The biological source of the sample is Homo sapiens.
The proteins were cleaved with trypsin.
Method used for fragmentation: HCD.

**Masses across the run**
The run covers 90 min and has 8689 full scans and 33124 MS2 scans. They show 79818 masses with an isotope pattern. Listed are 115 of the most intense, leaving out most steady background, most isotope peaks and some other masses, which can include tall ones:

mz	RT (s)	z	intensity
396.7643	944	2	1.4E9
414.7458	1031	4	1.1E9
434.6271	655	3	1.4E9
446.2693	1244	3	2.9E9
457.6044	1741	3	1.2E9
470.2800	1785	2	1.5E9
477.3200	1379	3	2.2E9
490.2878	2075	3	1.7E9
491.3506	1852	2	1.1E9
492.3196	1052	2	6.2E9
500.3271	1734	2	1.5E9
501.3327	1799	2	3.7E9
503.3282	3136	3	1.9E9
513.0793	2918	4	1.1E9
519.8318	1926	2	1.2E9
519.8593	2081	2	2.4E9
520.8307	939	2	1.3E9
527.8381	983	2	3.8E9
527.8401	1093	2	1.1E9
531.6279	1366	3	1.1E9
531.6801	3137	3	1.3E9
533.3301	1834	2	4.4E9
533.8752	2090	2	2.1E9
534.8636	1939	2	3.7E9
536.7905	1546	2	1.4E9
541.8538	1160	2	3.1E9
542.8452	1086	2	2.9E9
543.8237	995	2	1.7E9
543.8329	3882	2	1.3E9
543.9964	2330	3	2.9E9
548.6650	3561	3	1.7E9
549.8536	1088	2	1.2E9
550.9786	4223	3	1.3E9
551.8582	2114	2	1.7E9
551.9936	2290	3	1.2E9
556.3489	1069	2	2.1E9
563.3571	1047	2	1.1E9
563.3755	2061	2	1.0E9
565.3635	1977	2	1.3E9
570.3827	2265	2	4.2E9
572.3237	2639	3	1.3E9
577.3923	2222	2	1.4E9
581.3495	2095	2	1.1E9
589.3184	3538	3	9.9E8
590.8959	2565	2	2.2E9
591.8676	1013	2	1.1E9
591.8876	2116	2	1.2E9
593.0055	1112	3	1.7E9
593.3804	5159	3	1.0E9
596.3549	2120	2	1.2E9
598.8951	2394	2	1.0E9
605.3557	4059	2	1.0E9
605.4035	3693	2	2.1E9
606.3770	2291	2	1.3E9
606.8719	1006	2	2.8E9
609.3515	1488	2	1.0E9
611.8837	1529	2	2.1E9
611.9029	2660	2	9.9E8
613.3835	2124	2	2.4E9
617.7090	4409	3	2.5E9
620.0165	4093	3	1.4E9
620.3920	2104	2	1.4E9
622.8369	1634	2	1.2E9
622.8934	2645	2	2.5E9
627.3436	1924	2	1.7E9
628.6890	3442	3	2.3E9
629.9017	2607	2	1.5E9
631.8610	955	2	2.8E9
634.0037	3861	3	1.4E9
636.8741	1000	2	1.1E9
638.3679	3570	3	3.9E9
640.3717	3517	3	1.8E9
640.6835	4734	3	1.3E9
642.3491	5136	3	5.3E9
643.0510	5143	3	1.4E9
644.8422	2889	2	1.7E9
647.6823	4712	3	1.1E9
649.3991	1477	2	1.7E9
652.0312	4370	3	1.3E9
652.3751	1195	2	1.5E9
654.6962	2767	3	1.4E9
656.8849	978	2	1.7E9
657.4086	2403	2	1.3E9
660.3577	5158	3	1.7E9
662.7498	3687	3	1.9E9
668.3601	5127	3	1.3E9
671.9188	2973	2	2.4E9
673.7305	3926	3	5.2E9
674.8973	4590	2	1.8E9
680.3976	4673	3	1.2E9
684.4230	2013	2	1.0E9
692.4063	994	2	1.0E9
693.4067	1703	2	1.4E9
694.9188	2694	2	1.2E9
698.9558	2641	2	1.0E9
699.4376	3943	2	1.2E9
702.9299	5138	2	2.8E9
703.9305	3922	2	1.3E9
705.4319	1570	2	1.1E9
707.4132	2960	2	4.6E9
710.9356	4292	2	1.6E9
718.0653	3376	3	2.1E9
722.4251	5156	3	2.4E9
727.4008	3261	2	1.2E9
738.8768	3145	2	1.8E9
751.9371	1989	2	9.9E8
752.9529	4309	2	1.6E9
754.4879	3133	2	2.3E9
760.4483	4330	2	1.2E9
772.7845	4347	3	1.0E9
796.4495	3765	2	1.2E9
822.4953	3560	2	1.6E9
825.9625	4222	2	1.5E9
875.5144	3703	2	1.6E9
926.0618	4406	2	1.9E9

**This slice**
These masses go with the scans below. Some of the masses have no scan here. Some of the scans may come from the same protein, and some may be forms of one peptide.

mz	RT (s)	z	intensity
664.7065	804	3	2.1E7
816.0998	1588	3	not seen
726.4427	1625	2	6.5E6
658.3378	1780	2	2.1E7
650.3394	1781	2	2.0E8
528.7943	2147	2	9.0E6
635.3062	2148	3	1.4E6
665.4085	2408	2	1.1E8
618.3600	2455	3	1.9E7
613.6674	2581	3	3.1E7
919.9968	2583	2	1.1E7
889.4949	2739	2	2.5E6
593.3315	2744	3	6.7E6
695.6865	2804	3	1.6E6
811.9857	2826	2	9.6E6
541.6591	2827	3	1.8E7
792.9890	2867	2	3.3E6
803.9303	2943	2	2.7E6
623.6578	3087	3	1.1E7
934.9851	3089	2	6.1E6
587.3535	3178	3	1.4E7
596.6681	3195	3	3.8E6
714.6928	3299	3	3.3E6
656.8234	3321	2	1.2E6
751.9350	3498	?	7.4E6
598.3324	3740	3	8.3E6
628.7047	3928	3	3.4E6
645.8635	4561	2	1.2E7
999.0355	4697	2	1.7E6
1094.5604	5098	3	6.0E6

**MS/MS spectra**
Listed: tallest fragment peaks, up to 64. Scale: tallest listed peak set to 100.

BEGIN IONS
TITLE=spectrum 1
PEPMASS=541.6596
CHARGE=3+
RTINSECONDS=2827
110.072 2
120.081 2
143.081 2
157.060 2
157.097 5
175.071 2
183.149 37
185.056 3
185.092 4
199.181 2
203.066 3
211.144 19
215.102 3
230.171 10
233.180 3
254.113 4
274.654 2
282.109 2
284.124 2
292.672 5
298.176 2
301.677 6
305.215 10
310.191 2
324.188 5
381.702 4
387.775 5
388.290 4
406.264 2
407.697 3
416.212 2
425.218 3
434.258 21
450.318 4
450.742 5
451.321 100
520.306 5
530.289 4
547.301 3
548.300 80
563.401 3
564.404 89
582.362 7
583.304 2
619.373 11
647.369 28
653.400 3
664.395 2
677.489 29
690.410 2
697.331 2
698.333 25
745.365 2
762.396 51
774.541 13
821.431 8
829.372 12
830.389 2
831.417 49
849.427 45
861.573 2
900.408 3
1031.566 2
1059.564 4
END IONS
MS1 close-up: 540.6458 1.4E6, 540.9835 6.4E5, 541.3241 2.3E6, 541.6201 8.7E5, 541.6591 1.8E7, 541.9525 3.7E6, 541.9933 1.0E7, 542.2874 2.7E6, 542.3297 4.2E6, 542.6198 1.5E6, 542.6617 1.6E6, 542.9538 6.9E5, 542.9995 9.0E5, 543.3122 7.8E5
Candidate sequences:
1. (+304.21)-ENVDSPLLK(+304.21)	0.99
Source protein: G2 and S phase-expressed protein 1 (GTSE1, Q9NYZ3)
Interpreted peaks:
y1 451.321
y2 564.404
b2 548.300
b4 762.396
b5-H2O 831.417
b5 849.427
int PL-CO 183.149
y3 677.489
b3 647.369
b1 434.258
int PL 211.144
y4 774.541
a3 619.373
intact tag 305.215
a5 821.431
int SP-CO 157.097
a2 520.306
y4(2+) 387.775
int SP 185.092
b7 1059.564
b2-H2O 530.289
int DS-H2O 185.056
int DS 203.066
int VD 215.102
a1 406.264
int SPL 298.176
a7 1031.566
y5 861.573
int DS-CO 175.071
b4-NH3 745.365

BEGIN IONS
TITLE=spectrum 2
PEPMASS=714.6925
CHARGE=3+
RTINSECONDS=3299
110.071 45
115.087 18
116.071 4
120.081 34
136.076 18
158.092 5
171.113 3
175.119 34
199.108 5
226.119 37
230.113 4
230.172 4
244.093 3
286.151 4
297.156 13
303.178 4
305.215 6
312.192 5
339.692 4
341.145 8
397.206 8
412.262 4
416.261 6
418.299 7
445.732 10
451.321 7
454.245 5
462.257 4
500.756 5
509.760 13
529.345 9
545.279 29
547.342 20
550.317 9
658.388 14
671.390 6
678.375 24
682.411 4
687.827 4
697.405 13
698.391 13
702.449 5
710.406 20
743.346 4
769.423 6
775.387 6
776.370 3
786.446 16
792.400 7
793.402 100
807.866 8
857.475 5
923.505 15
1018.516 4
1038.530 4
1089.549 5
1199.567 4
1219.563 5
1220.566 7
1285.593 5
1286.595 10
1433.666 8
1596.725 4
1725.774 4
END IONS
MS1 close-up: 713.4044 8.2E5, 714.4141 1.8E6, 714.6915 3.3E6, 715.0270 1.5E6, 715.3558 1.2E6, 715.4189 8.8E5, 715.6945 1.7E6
Candidate sequences:
1. (+304.21)-LEYFSC(+57.02)DHQELLQR	0.99
Source protein: Centromere protein F (CENPF, P49454)
Interpreted peaks:
H immonium 110.071
y1 175.119
F immonium 120.081
b2 547.342
b3 710.406
Y immonium 136.076
y6 786.446
y7 923.505
y5 658.388
y4 529.345
b1 418.299
b7 13C 1220.566
y3 416.261
intact tag 305.215
y6-NH3 769.423
y10 1285.593
b7 1219.563
b4 857.475
y1-NH3 158.092
y2 303.178
y2-NH3 286.151
y8 1038.530
y7(2+) 462.257
a3 682.411

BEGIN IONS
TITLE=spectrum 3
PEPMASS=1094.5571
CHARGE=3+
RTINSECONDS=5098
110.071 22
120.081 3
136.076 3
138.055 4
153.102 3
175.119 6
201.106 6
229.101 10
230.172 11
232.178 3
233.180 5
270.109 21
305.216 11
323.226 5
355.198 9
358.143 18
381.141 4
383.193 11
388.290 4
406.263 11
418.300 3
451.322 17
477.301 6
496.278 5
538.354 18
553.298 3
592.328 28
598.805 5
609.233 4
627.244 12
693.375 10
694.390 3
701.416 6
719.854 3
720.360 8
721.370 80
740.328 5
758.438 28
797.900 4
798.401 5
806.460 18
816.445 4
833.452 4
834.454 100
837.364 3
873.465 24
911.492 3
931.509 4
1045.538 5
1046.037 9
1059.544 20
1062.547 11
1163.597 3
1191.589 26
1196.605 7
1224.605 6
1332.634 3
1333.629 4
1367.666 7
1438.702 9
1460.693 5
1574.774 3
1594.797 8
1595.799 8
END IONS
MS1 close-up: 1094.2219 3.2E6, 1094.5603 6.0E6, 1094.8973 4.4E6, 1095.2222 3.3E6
Candidate sequences:
1. (+304.21)-TADEIPMEPGDIIGVAGNHWDGYSK(+304.21) isolated at M+1	0.90
Source protein: Alpha-(1,6)-fucosyltransferase (FUT8, Q9BYC5)
Interpreted peaks:
b5 834.454
b4 721.370
b3 592.328
y4 758.438
b8 1191.589
y5 873.465
H immonium 110.071
int PGD 270.109
y6 1059.544
int PME 358.143
a5 806.460
y2 538.354
y1 451.322
int PMEPGD 627.244
b1 406.263
intact tag 305.216
b7 1062.547
int PGDI 383.193
a4 693.375
int PM 229.101
y17(2+) 13C 1046.037
y10 1438.702
y12 13C 1595.799
y10(2+) 13C 720.360
y12 1594.797
y7 1196.605
y9 1367.666
int PM-CO 201.106
b2 477.301
y3 701.416
y17(2+) 1045.538
y12(2+) 13C 798.401
b11 1460.693
int PGDII 496.278
y7(2+) 598.805
b5-H2O 816.445
y12(2+) 797.900
b6 931.509
y10(2+) 719.854
Y immonium 136.076
a8 1163.597
int PGDIIG 553.298

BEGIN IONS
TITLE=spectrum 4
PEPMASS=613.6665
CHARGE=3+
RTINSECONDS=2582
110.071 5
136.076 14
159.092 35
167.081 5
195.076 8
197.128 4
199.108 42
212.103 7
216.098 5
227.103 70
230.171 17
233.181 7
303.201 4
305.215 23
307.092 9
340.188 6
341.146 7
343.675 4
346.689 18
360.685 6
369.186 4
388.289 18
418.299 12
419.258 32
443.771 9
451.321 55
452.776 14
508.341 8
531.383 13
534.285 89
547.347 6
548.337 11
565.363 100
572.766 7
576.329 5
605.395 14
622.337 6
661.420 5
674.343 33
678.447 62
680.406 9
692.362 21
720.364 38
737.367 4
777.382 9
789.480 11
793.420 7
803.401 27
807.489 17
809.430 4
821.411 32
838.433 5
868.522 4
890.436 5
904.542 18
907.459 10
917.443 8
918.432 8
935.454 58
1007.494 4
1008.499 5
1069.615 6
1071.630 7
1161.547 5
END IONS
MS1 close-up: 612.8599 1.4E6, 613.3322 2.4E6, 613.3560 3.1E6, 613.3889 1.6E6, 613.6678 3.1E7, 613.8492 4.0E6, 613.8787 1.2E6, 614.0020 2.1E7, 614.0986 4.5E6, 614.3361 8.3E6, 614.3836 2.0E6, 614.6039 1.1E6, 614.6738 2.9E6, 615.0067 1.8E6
Candidate sequences:
1. (+304.21)-NDWTNPEINK(+304.21)	0.99
Source protein: ER membrane protein complex subunit 8 (EMC8, O43402)
Interpreted peaks:
y2 565.363
b2 534.285
int PE 227.103
y3 678.447
b5 935.454
y1 451.321
int PE-CO 199.108
b3 720.364
W immonium 159.092
b1 419.258
b4 821.411
b4-H2O 803.401
intact tag 305.215
a3 692.362
y5 904.542
y4 807.489
y5(2+) 452.776
y4-H2O 789.480
y2-NH3 548.337
a5 907.459
y5-H2O(2+) 443.771
b5-NH3 918.432
b5-H2O 917.443
int NP 212.103
int NPE 341.146
a4 793.420
int PEI 340.188
int TN 216.098
y3-NH3 661.420
b7 1161.547

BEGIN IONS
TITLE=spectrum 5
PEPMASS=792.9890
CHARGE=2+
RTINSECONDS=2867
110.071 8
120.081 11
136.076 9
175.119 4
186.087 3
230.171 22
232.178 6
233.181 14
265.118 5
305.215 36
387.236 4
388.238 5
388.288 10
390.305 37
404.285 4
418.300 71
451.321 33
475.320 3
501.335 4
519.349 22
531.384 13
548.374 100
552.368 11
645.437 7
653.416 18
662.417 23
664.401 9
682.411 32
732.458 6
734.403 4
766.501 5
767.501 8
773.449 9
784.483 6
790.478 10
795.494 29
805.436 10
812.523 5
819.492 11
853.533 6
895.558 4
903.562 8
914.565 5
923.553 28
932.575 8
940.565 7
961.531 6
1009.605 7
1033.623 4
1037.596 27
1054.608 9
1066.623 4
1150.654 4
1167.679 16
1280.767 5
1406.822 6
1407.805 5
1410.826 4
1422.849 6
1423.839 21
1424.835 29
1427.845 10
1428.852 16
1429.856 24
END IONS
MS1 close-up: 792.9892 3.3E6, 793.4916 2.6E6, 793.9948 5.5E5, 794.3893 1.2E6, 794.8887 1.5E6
Candidate sequences:
1. (+304.21)-ITYLQNPK(+304.21)	0.99
Source protein: Alpha-(1,6)-fucosyltransferase (FUT8, Q9BYC5)
Interpreted peaks:
y2 548.374
b1 418.300
a1 390.305
intact tag 305.215
y1 451.321
b3 682.411
b4 795.494
b5 923.553
b6 1037.596
y3 662.417
b2 519.349
y7 1167.679
y4 790.478
b3-H2O 664.401
Y immonium 136.076
y4-NH3 773.449
a4 767.501
y5 903.562
a6 1009.605
int TY 265.118
a5 895.558
b2-H2O 501.335
y7-NH3 1150.654
y6 1066.623

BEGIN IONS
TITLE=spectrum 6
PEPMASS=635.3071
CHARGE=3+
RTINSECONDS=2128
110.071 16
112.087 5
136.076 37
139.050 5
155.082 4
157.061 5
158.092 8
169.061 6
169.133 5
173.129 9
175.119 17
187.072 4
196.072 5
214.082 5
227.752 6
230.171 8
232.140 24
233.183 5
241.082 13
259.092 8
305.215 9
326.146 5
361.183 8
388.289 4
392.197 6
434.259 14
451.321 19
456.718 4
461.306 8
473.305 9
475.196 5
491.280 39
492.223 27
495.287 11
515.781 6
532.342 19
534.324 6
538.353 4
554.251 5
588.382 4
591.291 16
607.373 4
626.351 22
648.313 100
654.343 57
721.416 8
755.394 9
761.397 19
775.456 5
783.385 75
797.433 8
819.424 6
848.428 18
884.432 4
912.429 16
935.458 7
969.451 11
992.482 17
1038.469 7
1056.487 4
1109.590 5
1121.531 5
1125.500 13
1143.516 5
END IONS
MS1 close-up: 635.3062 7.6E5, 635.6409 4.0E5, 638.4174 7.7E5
Candidate sequences:
1. (+304.21)-EGYEEGSSLGVMEGR	0.99
Source protein: Protein LTO1 homolog (LTO1, Q8WV07)
Interpreted peaks:
y6 648.313
b4 783.385
b3 654.343
b2 491.280
Y immonium 136.076
y4 492.223
y2 232.140
a3 626.351
y7 761.397
y8 848.428
y10 992.482
y1 175.119
b5 912.429
y5 591.291
b1 434.259
int EE-H2O 241.082
b8-H2O 1125.500
b6 969.451
a4 755.394
intact tag 305.215
int EE 259.092
y3 361.183
y1-NH3 158.092
y9 935.458
b7-H2O 1038.469
int EG-H2O 169.061
y4-NH3 475.196
b8 1143.516
y11 1121.531
R-NH3 immonium 112.087
b7 1056.487
a5 884.432
int EG 187.072

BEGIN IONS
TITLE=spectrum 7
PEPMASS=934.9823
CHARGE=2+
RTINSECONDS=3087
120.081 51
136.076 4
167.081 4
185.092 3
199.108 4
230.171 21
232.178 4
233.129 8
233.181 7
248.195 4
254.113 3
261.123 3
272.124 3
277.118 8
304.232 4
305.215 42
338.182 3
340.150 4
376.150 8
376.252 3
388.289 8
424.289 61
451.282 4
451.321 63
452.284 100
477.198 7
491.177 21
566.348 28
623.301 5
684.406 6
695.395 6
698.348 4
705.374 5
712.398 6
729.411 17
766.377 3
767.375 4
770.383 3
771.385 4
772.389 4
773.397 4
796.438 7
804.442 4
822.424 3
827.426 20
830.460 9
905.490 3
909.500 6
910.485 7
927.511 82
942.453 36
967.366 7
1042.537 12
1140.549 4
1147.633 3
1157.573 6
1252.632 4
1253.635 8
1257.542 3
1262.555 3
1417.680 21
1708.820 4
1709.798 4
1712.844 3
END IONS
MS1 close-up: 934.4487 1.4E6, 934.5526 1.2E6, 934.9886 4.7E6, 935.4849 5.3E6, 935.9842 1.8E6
Candidate sequences:
1. (+304.21)-FPYDDPTYDK(+304.21)	0.99
Source protein: Protein LTO1 homolog (LTO1, Q8WV07)
Interpreted peaks:
b1 452.284
y5 927.511
y1 451.321
a1 424.289
F immonium 120.081
intact tag 305.215
b5 942.453
y2 566.348
y9 1417.680
int PYDD 491.177
b4 827.426
y3 729.411
y6 1042.537
y4 830.460
int PY-CO 233.129
int PYD 376.150
int DPTY 477.198
y5-NH3 910.485
y5-H2O 909.500
y7 1157.573
a3 684.406
b3 712.398
Y immonium 136.076
b7 1140.549
int PT 199.108
int PY 261.123

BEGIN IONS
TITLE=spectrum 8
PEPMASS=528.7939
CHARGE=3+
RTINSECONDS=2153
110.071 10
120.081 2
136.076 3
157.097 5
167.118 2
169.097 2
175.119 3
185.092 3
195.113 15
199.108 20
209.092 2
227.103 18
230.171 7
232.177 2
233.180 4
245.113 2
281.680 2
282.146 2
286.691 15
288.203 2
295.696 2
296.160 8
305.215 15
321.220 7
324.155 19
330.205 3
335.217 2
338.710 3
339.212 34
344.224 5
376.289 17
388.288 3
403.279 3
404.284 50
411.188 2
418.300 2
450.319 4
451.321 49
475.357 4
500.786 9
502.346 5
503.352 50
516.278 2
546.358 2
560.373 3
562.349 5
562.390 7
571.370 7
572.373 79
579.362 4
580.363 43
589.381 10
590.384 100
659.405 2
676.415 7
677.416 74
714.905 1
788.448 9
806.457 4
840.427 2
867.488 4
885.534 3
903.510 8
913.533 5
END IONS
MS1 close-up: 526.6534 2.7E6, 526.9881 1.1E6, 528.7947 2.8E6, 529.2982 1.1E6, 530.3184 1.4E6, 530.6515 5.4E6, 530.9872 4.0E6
Candidate sequences: no reliable match

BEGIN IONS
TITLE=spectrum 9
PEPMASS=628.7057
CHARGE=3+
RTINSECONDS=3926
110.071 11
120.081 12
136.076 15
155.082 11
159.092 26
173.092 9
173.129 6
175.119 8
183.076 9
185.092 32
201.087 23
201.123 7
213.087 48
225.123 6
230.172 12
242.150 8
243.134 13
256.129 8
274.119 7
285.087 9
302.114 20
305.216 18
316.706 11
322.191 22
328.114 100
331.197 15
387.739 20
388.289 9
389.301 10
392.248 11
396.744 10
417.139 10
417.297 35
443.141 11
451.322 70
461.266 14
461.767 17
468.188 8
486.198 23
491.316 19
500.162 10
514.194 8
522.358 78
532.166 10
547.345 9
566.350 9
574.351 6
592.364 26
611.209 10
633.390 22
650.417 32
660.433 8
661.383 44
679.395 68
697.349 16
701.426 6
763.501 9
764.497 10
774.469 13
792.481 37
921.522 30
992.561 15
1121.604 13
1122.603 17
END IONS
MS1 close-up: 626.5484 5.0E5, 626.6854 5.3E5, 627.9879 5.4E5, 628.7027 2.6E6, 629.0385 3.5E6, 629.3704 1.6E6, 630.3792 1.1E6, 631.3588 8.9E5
Candidate sequences:
1. (+304.21)-SVTSLEAELQAK(+304.21)	0.99
Source protein: Sideroflexin-1 (SFXN1, Q9H9B4)
Interpreted peaks:
y2 522.358
y1 451.322
b4 679.395
b4-H2O 661.383
b5 792.481
y3 650.417
b6 921.522
b3 592.364
y3-NH3 633.390
b2 491.316
intact tag 305.216
b8 13C 1122.603
b7 992.561
b8 1121.604
b5-H2O 774.469
b1 392.248
y4 763.501
b3-H2O 574.351

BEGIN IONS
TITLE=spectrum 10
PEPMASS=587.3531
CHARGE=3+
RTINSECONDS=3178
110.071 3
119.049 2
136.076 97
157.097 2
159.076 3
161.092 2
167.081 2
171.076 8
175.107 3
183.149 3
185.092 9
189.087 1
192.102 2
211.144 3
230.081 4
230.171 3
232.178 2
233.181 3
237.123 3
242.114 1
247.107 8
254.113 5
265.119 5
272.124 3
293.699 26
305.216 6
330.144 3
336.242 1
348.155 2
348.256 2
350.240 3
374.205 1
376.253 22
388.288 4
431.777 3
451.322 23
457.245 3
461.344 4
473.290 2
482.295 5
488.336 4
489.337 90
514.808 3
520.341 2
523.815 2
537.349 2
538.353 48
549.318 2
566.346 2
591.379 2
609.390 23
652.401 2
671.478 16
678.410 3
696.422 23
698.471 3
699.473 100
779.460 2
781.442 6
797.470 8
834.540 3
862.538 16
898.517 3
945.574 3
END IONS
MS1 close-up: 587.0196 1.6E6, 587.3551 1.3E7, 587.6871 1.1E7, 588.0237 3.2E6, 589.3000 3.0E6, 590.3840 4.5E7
Candidate sequences:
1. (+304.21)-ALPIYTTSASK(+304.21)	0.99
Source protein: Palmitoyltransferase ZDHHC20 (ZDHHC20, Q5W0Z9)
Interpreted peaks:
b4 699.473
Y immonium 136.076
b2 489.337
y2 538.353
y3 609.390
y4 696.422
y1 451.322
b1 376.253
a4 671.478
b5 862.538
y5 797.470
int YT-H2O 247.107
int TS-H2O 171.076
intact tag 305.216
int YT 265.119
a2 461.344
int YT-CO 237.123
int LP-CO 183.149
a5 834.540
y6 898.517
y4-H2O 678.410
int LP 211.144
int SA 159.076
b6-H2O 945.574
y2-H2O 520.341
y3-H2O 591.379
a1 348.256
y5-H2O 779.460
int TS-CO 161.092
int PIY 374.205
int TS 189.087

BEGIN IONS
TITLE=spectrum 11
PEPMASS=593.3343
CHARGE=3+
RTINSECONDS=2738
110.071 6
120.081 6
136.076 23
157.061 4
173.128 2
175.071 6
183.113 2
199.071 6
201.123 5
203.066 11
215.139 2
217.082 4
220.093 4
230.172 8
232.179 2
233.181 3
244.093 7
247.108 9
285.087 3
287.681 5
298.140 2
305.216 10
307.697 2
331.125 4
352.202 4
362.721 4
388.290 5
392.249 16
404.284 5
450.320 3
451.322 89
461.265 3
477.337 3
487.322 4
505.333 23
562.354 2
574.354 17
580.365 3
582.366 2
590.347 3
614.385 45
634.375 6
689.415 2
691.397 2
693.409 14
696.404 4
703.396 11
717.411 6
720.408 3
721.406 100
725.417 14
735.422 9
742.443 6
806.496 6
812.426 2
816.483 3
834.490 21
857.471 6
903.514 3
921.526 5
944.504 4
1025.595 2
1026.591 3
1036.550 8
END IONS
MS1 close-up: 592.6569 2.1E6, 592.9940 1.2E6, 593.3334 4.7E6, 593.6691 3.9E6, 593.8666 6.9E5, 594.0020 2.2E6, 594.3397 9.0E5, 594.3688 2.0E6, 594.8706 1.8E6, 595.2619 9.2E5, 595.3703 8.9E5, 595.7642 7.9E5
Candidate sequences:
1. (+304.21)-SISELSDQYK(+304.21)	0.99
Source protein: Centromere protein F (CENPF, P49454)
Interpreted peaks:
b4 721.406
y1 451.322
y2 614.385
b2 505.333
Y immonium 136.076
b5 834.490
b3-H2O 574.354
b1 392.249
y3-NH3 725.417
a4 693.409
b4-H2O 703.396
int SD 203.066
intact tag 305.216
b7 1036.550
int DQ 244.093
int SE-H2O 199.071
y3 742.443
a5 806.496
y4 857.471
int SD-CO 175.071
b6 921.526
int IS 201.123
b2-H2O 487.322
int SE 217.082
y5 944.504
int SDQ 331.125
a2 477.337
b6-H2O 903.514
b5-H2O 816.483
int IS-H2O 183.113
y2(2+) 307.697
int IS-CO 173.128

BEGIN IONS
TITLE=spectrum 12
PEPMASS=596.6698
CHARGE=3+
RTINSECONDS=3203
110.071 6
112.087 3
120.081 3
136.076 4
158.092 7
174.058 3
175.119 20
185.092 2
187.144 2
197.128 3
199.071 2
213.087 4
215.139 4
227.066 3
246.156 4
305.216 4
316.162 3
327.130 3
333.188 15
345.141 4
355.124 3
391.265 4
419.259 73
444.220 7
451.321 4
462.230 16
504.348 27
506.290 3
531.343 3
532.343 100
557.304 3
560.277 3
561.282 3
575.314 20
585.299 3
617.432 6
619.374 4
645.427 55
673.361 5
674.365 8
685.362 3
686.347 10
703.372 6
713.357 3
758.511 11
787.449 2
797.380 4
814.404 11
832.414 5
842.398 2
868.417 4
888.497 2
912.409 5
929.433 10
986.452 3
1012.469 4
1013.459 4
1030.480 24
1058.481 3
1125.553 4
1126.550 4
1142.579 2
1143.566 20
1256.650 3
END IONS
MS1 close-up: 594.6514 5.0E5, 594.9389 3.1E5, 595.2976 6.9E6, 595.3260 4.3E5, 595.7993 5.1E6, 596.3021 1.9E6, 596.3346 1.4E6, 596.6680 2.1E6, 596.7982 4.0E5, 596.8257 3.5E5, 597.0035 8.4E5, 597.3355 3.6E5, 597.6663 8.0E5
Candidate sequences:
1. (+304.21)-NILLTN(-17.03)EQLESAR	0.75
2. something else	0.25
Source protein: Sideroflexin-1 (SFXN1, Q9H9B4), if the peptide is right
Interpreted peaks:
b2 532.343
b1 419.259
b3 645.427
a2 504.348
y9 1030.480
y5 575.314
y10 1143.566
y1 175.119
y4 462.230
y3 333.188
y7-H2O 814.404
b4 758.511
y6-NH3 686.347
y8 929.433
y4-H2O 444.220
y1-NH3 158.092
a3 617.432
y6 703.372
y7 832.414
y8-NH3 912.409
y10-H2O 13C 1126.550
y9-H2O 1012.469
y10-H2O 1125.553
intact tag 305.216
y9-NH3 1013.459
a1 391.265
int LT 215.139
y2 246.156
R-NH3 immonium 112.087
y3-NH3 316.162
int LT-H2O 197.128
y11 1256.650
int N(-17.03)E 227.066
y5-H2O 557.304
int N(-17.03)EQ 355.124
int LT-CO 187.144
int TN(-17.03) 199.071

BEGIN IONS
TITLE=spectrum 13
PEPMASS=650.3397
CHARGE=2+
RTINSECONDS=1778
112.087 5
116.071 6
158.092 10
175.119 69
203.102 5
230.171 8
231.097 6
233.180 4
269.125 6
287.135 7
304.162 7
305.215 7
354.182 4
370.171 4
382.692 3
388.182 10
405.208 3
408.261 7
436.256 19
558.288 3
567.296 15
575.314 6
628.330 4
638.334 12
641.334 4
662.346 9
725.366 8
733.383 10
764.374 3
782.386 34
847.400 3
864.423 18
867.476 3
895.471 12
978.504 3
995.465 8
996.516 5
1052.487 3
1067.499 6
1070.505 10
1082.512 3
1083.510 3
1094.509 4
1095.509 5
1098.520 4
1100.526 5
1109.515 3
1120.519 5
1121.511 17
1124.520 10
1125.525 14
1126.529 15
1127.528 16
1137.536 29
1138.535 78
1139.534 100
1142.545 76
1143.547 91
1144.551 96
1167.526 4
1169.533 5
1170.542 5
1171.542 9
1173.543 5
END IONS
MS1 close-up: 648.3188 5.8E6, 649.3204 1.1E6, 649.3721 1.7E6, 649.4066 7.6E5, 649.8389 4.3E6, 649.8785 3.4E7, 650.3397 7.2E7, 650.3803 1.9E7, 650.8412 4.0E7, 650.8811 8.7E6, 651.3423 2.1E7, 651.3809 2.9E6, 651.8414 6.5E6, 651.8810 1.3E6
Candidate sequences:
1. (+304.21)-MMASGLTER	0.99
Source protein: ATP-binding cassette sub-family F member 2 (ABCF2, Q9UG63)
Interpreted peaks:
y1 175.119
b5 782.386
b1 436.256
y8 864.423
b2 567.296
b3 638.334
b6 895.471
y3-NH3 388.182
y7 733.383
y1-NH3 158.092
y6 662.346
b4 725.366
a1 408.261
intact tag 305.215
y2 304.162
y2-NH3 287.135
y5 575.314
R-NH3 immonium 112.087
b7 996.516
p-H2O(2+) 641.334
a6 867.476
y3 405.208
b5-H2O 764.374
y5-NH3 558.288
y8-NH3 847.400
b7-H2O 978.504

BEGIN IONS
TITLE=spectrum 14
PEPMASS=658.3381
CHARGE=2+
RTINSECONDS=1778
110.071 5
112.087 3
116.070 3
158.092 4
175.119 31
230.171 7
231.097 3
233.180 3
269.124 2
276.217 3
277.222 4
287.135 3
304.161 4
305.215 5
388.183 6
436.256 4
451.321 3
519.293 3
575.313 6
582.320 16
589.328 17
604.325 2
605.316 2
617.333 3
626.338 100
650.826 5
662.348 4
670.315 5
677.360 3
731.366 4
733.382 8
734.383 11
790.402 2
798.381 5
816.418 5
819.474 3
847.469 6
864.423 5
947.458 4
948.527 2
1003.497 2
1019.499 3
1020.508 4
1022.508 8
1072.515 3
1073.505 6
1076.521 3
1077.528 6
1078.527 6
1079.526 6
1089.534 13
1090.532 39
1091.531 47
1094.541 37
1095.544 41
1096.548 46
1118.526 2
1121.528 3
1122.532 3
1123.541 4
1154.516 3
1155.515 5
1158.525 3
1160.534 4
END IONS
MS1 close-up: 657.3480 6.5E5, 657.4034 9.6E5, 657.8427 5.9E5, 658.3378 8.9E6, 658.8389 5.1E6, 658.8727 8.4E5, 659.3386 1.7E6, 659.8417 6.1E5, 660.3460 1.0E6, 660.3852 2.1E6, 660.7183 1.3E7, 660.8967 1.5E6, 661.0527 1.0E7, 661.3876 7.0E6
Relative to scan 13, the neutral mass is about 16.00 Da heavier. Shared peaks include scan 13's y1, y2, y5, y6, y7 and y8. Shifted by that mass: that scan's b5 to 798.381.
Candidate sequences:
1. (+304.21)-M(+15.99)MASGLTER	0.70
2. (+304.21)-MM(+15.99)ASGLTER	0.25
Source protein: ATP-binding cassette sub-family F member 2 (ABCF2, Q9UG63)
Interpreted peaks under the best match:
a3 626.338
y1 175.119
b5-CH4SO 734.383
y7 733.382
y5 575.313
b6-CH4SO 847.469
y3-NH3 388.183
y8 864.423
intact tag 305.215
b5 798.381
y1-NH3 158.092
y6 662.348
y2 304.161
b8-H2O 1123.541
R-NH3 immonium 112.087
y2-NH3 287.135
b2-CH4SO 519.293
b4-CH4SO 677.360

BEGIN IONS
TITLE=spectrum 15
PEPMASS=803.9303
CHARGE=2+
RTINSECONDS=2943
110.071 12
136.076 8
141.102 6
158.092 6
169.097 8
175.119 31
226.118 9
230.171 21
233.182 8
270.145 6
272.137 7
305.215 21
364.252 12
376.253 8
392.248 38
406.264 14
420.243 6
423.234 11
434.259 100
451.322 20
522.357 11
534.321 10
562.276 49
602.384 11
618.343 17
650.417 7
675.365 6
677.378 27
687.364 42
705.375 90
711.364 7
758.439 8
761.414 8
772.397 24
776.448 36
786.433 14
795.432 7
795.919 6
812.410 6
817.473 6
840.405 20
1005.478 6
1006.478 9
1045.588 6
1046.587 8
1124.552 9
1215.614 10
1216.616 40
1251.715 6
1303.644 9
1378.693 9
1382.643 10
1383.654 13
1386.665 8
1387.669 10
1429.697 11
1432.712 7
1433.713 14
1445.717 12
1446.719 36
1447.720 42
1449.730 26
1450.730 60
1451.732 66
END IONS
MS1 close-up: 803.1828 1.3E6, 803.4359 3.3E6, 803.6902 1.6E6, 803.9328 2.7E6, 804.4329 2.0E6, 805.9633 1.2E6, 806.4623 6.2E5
Candidate sequences:
1. (+304.21)-SPISQLDC(+57.02)LNR	0.99
Source protein: Transducin-like enhancer protein 3 (TLE3, Q04726)
Interpreted peaks:
y4 562.276
b1 392.248
y1 175.119
intact tag 305.215
a1 364.252
b3 602.384
y10 1215.614
b7 13C 1046.587
y2-NH3 272.137
y1-NH3 158.092
b5 817.473
b7 1045.588
y8 1005.478

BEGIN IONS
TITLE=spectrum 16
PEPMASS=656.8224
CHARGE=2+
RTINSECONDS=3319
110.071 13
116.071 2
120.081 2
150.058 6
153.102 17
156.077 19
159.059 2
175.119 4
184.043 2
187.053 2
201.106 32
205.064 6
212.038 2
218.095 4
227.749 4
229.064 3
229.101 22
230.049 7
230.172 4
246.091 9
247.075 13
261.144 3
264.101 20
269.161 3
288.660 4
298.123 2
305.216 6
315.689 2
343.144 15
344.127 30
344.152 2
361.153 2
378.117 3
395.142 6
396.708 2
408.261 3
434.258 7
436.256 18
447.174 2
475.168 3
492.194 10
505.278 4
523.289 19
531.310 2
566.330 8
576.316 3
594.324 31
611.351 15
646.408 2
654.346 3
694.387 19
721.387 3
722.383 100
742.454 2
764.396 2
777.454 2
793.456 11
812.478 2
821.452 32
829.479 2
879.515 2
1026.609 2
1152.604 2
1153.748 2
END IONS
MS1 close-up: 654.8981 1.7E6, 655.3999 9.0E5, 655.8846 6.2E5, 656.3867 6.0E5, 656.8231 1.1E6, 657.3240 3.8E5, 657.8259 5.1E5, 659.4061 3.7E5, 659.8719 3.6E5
Candidate sequences:
1. (+304.21)-MSAQVPMNM	0.99
Source protein: Sideroflexin-1 (SFXN1, Q9H9B4) (or a close relative)
Interpreted peaks:
b4 722.383
b5 821.452
int PM-CO 201.106
b3 594.324
int PM 229.101
y2 264.101
a4 694.387
b2 523.289
b1 436.256
int PMN 343.144
y2-NH3 247.075
a5 793.456
y4 492.194
y2-H2O 246.091
a3 566.330
intact tag 305.216
y3 395.142
y1 150.058
b2-H2O 505.278
b3-H2O 576.316
a1 408.261
y4-NH3 475.168
y3-NH3 378.117

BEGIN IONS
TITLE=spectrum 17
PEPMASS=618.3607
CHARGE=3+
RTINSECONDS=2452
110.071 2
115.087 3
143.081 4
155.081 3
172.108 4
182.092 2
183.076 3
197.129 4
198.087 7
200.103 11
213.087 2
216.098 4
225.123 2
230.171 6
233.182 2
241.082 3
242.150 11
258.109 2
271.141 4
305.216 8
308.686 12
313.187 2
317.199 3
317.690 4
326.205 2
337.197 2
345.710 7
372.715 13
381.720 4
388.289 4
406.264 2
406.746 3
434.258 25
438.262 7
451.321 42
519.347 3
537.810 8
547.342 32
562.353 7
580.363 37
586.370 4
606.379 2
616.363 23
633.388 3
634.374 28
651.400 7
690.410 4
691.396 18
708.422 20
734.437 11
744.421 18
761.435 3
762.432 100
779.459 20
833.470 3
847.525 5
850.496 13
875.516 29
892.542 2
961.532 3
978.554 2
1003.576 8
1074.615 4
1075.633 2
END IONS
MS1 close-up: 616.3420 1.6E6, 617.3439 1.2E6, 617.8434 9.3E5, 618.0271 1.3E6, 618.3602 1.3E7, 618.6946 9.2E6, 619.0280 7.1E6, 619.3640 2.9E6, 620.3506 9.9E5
Candidate sequences:
1. (+304.21)-ELSQLQAAQEK(+304.21)	0.99
Source protein: Centromere protein F (CENPF, P49454)
Interpreted peaks:
b4 762.432
y1 451.321
y2 580.363
b2 547.342
b5 875.516
b3 634.374
b1 434.258
b3-H2O 616.363
y3 708.422
y4 779.459
y3-NH3 691.396
b4-H2O 744.421
y5 850.496
a4 734.437
int QL 242.150
int QA 200.103
b6 1003.576
y7-NH3(2+) 537.810
intact tag 305.216
y3-H2O(2+) 345.710
y2-H2O 562.353
int SQ-H2O 198.087
a5 847.525
y4-NH3(2+) 381.720
int SQ 216.098
b7 1074.615
y3-H2O 690.410
int AA 143.081
int QA-CO 172.108
int QAA 271.141
int AA-CO 115.087
y6-NH3 961.532
a2 519.347
y5-NH3 833.470
a3 606.379
y6 978.554
a1 406.264
int QE 258.109
int LQA 313.187

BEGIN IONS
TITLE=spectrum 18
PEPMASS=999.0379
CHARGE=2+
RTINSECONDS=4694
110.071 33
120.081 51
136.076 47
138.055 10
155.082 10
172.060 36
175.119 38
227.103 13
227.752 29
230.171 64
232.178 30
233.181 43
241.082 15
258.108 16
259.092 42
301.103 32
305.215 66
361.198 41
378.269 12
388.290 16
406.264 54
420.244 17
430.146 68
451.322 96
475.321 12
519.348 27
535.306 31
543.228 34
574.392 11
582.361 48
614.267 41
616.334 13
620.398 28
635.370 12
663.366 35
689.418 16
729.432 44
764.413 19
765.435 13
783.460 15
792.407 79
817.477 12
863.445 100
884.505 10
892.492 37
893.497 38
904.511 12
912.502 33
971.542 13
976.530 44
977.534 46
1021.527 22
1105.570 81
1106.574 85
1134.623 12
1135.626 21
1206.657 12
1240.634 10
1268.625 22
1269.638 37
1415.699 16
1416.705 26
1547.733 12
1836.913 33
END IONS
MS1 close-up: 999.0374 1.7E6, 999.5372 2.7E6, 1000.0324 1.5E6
Candidate sequences:
1. (+304.21)-TEQEALEYFMK(+304.21)	0.90
Source protein: Phosphatidylinositol 4,5-bisphosphate 3-kinase catalytic subunit alpha isoform (PIK3CA, P42336)
Interpreted peaks:
b5 863.445
y1 451.322
b7 13C 1106.574
b7 1105.570
b4 792.407
intact tag 305.215
b1 406.264
F immonium 120.081
y2 582.361
Y immonium 136.076
b6 13C 977.534
b6 976.530
y3 729.432
y4 13C 893.497
y4 892.492
b3 663.366
b2 535.306
b9 13C 1416.705
y5 1021.527
b8 1268.625
a4 764.413
int EQ 258.108
b9 1415.699
a1 378.269
y6 1134.623
a3 635.370
a8 1240.634

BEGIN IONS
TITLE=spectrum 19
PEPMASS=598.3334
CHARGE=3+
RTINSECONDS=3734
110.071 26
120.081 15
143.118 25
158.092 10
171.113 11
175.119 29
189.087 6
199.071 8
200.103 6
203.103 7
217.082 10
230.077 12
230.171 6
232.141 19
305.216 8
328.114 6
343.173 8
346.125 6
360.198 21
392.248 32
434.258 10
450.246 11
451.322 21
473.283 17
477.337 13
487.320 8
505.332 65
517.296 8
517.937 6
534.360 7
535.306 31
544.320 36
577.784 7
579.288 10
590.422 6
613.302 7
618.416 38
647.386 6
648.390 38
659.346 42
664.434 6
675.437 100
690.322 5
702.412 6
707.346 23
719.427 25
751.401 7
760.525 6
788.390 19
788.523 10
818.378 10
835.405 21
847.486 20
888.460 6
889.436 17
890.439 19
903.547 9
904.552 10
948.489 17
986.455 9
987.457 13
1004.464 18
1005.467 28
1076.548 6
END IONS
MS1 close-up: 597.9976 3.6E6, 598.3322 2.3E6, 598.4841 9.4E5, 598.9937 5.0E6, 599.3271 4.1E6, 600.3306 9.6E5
Candidate sequences:
1. (+304.21)-SLLGIDTEDAIQGR isolated at M+1	0.99
Source protein: Centromere protein F (CENPF, P49454)
Interpreted peaks:
b4 675.437
b2 505.332
y6 659.346
b3 618.416
y5 544.320
b1 392.248
y1 175.119
y9 13C 1005.467
int LG-CO 143.118
y3 360.198
y7 788.390
y2 232.141
y8 13C 890.439
y9 1004.464
y4 473.283
y8 889.436
a2 477.337
y9-H2O 13C 987.457
int LG 171.113
b6 13C 904.552
int DT 217.082
y1-NH3 158.092
b5 788.523
y9-H2O 986.455
b6 903.547
b2-H2O 487.320
int DT-H2O 199.071
y3-NH3 343.173
intact tag 305.216
a3 590.422
int DTE-H2O 328.114
int DTE 346.125
int DT-CO 189.087
a5 760.525

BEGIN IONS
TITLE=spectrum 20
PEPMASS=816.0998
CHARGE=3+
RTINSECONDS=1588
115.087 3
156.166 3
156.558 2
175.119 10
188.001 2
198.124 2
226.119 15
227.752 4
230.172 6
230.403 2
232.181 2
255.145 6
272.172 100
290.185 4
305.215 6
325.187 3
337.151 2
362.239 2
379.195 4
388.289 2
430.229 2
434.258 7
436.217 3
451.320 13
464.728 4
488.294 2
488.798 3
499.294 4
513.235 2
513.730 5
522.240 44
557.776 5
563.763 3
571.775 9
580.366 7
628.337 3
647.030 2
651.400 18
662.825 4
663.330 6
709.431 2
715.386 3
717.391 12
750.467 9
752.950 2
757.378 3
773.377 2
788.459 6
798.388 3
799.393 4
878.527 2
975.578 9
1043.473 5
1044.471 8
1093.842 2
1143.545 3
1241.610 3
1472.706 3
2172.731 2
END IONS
Candidate sequences:
1. (+304.21)-GHEENGDVVTEPQVAEK(+304.21)	0.99
Source protein: ATP-binding cassette sub-family F member 2 (ABCF2, Q9UG63)
Interpreted peaks:
b7(2+) 522.240
y3 651.400
y1 451.320
y6 975.578
b8(2+) 571.775
y4 750.467
y2 580.366
b10-H2O(2+) 13C 663.330
intact tag 305.215
b7 1043.473
b7-NH3(2+) 513.730
b6(2+) 464.728
b10-H2O(2+) 662.825
b2 499.294
b4(2+) 379.195
b9 1241.610
b5(2+) 436.217
b3 628.337
b4 757.378
int PQV 325.187
b7-H2O(2+) 513.235
y5 878.527
b1 362.239
y6(2+) 488.294

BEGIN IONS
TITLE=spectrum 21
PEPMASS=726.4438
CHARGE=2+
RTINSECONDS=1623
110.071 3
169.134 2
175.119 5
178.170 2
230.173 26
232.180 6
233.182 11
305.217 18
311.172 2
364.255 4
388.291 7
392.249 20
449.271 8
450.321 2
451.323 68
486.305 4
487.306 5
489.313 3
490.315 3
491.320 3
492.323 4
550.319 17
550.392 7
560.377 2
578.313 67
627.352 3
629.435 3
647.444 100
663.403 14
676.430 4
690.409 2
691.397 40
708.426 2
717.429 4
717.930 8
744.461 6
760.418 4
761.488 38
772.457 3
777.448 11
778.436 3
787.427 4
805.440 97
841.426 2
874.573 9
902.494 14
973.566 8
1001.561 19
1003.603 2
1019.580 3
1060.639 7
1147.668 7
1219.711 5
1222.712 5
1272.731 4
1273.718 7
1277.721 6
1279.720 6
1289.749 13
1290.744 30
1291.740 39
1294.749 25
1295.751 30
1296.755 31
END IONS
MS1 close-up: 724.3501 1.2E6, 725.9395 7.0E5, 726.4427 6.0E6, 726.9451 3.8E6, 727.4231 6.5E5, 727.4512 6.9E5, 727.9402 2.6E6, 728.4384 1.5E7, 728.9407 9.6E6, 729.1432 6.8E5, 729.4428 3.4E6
Candidate sequences:
1. (+304.21)-SGEINPVK(+304.21)	0.99
Source protein: Splicing factor, arginine/serine-rich 19 (SCAF1, Q9H7N4) (or a close relative)
Interpreted peaks:
y3 647.444
b5 805.440
y1 451.323
b3 578.313
b4 691.397
y4 761.488
b1 392.249
b7 1001.561
intact tag 305.217
a3 550.319
a4 663.403
b6 902.494
a5 777.448
y5 874.573
a7 973.566
p-NH3(2+) 717.930
b2 449.271
y7 1060.639
y2 550.392
y4-NH3 744.461
a1 364.255
b5-H2O 787.427
y3-H2O 629.435
int NPV 311.172

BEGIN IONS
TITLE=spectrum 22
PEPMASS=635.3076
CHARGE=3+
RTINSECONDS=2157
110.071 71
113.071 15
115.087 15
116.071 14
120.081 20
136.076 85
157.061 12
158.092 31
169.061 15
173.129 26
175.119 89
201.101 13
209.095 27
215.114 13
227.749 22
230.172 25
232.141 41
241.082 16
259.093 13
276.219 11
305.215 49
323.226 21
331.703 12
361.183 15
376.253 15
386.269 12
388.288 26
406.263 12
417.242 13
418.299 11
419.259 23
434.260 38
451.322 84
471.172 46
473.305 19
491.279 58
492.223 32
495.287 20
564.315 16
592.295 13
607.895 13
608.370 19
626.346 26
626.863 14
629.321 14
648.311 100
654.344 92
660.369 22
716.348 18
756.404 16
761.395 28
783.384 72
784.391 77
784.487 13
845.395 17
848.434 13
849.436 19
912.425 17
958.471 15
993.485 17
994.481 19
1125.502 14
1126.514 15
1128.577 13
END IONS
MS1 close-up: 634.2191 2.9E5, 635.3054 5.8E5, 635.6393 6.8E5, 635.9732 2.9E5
The same precursor as scan 6 and at about the same time. Recurring here: that scan's b5, y1, y2, y3, y4, y6, y7 and y8.
Candidate sequences:
1. (+304.21)-EGYEEGSSLGVMEGR	0.99
Source protein: Protein LTO1 homolog (LTO1, Q8WV07)
Interpreted peaks:
y6 648.311
b3 654.344
y1 175.119
Y immonium 136.076
b4 783.384
b2 491.279
intact tag 305.215
y2 232.141
b1 434.260
y4 492.223
y1-NH3 158.092
y7 761.395
a3 626.346
b5 912.425
int EE-H2O 241.082
b8-H2O 13C 1126.514
y3 361.183
b8-H2O 1125.502
y8 848.434
y2-NH3 215.114
int EE 259.093
a1 406.263

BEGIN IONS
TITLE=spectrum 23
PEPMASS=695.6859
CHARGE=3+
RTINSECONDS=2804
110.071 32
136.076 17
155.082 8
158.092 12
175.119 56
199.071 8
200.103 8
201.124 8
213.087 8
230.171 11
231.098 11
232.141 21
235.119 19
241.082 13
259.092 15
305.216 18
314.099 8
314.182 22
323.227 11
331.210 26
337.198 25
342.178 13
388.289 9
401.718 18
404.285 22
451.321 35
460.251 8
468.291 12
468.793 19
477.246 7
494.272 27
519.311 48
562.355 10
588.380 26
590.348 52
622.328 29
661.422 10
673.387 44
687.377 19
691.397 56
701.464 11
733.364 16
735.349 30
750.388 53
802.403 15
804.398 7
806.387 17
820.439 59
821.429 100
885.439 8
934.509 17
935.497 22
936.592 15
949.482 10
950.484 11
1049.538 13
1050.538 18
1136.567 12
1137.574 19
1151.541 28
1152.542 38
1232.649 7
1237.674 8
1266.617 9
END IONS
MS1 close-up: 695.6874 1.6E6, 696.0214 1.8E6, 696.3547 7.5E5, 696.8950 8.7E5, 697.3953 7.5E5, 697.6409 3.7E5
Candidate sequences:
1. (+304.21)-VDATEESDLAQQYGVR	0.99
Source protein: Protein disulfide-isomerase (P4HB, P07237)
Interpreted peaks:
y7 821.429
b5 820.439
y1 175.119
b4 691.397
y6 750.388
b3 590.348
b2 519.311
b4-H2O 673.387
b8 13C 1152.542
y5 622.328
b8 1151.541
y4 494.272
y3 331.210
y3-NH3 314.182
b1 404.285
intact tag 305.216
y8 934.509
Y immonium 136.076
y6-NH3 733.364
int EE 259.092
int EE-H2O 241.082
y9 1049.538
y10 1136.567
y1-NH3 158.092
b6 13C 950.484
int TE 231.098
b6 949.482
a3 562.355
int AQ 200.103
int TE-H2O 213.087
y7-NH3 804.398
y4-NH3 477.246

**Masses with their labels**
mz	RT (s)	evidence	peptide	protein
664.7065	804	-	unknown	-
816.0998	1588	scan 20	(+304.21)-GHEENGDVVTEPQVAEK(+304.21)	ABCF2
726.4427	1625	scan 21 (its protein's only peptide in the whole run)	(+304.21)-SGEINPVK(+304.21)	SCAF1 (or a close relative) (rests on one peptide)
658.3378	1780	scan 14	(+304.21)-M(+15.99)MASGLTER (site uncertain)	ABCF2
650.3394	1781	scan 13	(+304.21)-MMASGLTER	ABCF2
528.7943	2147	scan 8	unknown	-
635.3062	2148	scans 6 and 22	(+304.21)-EGYEEGSSLGVMEGR	LTO1
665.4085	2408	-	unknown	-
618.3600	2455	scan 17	(+304.21)-ELSQLQAAQEK(+304.21)	CENPF
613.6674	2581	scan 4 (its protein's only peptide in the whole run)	(+304.21)-NDWTNPEINK(+304.21)	EMC8 (rests on one peptide)
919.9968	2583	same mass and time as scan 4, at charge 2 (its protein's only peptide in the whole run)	(+304.21)-NDWTNPEINK(+304.21)	EMC8 (rests on one peptide)
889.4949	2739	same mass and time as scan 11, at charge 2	(+304.21)-SISELSDQYK(+304.21)	CENPF
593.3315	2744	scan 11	(+304.21)-SISELSDQYK(+304.21)	CENPF
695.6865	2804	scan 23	(+304.21)-VDATEESDLAQQYGVR	P4HB
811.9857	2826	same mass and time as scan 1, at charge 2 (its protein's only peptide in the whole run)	(+304.21)-ENVDSPLLK(+304.21)	GTSE1 (rests on one peptide)
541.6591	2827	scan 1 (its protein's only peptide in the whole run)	(+304.21)-ENVDSPLLK(+304.21)	GTSE1 (rests on one peptide)
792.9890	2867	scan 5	(+304.21)-ITYLQNPK(+304.21)	FUT8
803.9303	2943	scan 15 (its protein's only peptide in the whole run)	(+304.21)-SPISQLDC(+57.02)LNR	TLE3 (rests on one peptide)
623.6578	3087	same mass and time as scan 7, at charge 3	(+304.21)-FPYDDPTYDK(+304.21)	LTO1
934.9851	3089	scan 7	(+304.21)-FPYDDPTYDK(+304.21)	LTO1
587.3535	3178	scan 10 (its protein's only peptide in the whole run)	(+304.21)-ALPIYTTSASK(+304.21)	ZDHHC20 (rests on one peptide)
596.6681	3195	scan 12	(+304.21)-NILLTN(-17.03)EQLESAR (uncertain)	SFXN1, if the peptide is right
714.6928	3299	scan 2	(+304.21)-LEYFSC(+57.02)DHQELLQR	CENPF
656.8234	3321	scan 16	(+304.21)-MSAQVPMNM	SFXN1 (or a close relative)
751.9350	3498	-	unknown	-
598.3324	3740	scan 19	(+304.21)-SLLGIDTEDAIQGR isolated at M+1	CENPF
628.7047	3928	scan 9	(+304.21)-SVTSLEAELQAK(+304.21)	SFXN1
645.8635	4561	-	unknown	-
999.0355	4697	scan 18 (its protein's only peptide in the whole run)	(+304.21)-TEQEALEYFMK(+304.21)	PIK3CA (rests on one peptide)
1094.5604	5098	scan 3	(+304.21)-TADEIPMEPGDIIGVAGNHWDGYSK(+304.21) isolated at M+1	FUT8

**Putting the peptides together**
- Scans 2, 11, 17 and 19: 4 peptides of Centromere protein F (CENPF, P49454). These scans cover residues 1010-1019, 1654-1667, 1846-1859 and 2815-2825 of its 3114 residues.
- Scans 3 and 5: 2 peptides of Alpha-(1,6)-fucosyltransferase (FUT8, Q9BYC5). These scans cover residues 195-202 and 517-541 of its 575 residues.
- Scans 6, 7 and 22: 2 peptides of Protein LTO1 homolog (LTO1, Q8WV07). These scans cover residues 25-39 and 92-101 of its 137 residues.
- Scans 9 and 16: 2 peptides of Sideroflexin-1 (SFXN1, Q9H9B4). These scans cover residues 93-101 and 294-305 of its 322 residues. 1 of the peptides could also come from a close relative. Scan 12 may belong here too.
- Scans 13, 14 and 20: 2 peptides of ATP-binding cassette sub-family F member 2 (ABCF2, Q9UG63). These scans cover residues 26-42 and 366-374 of its 623 residues.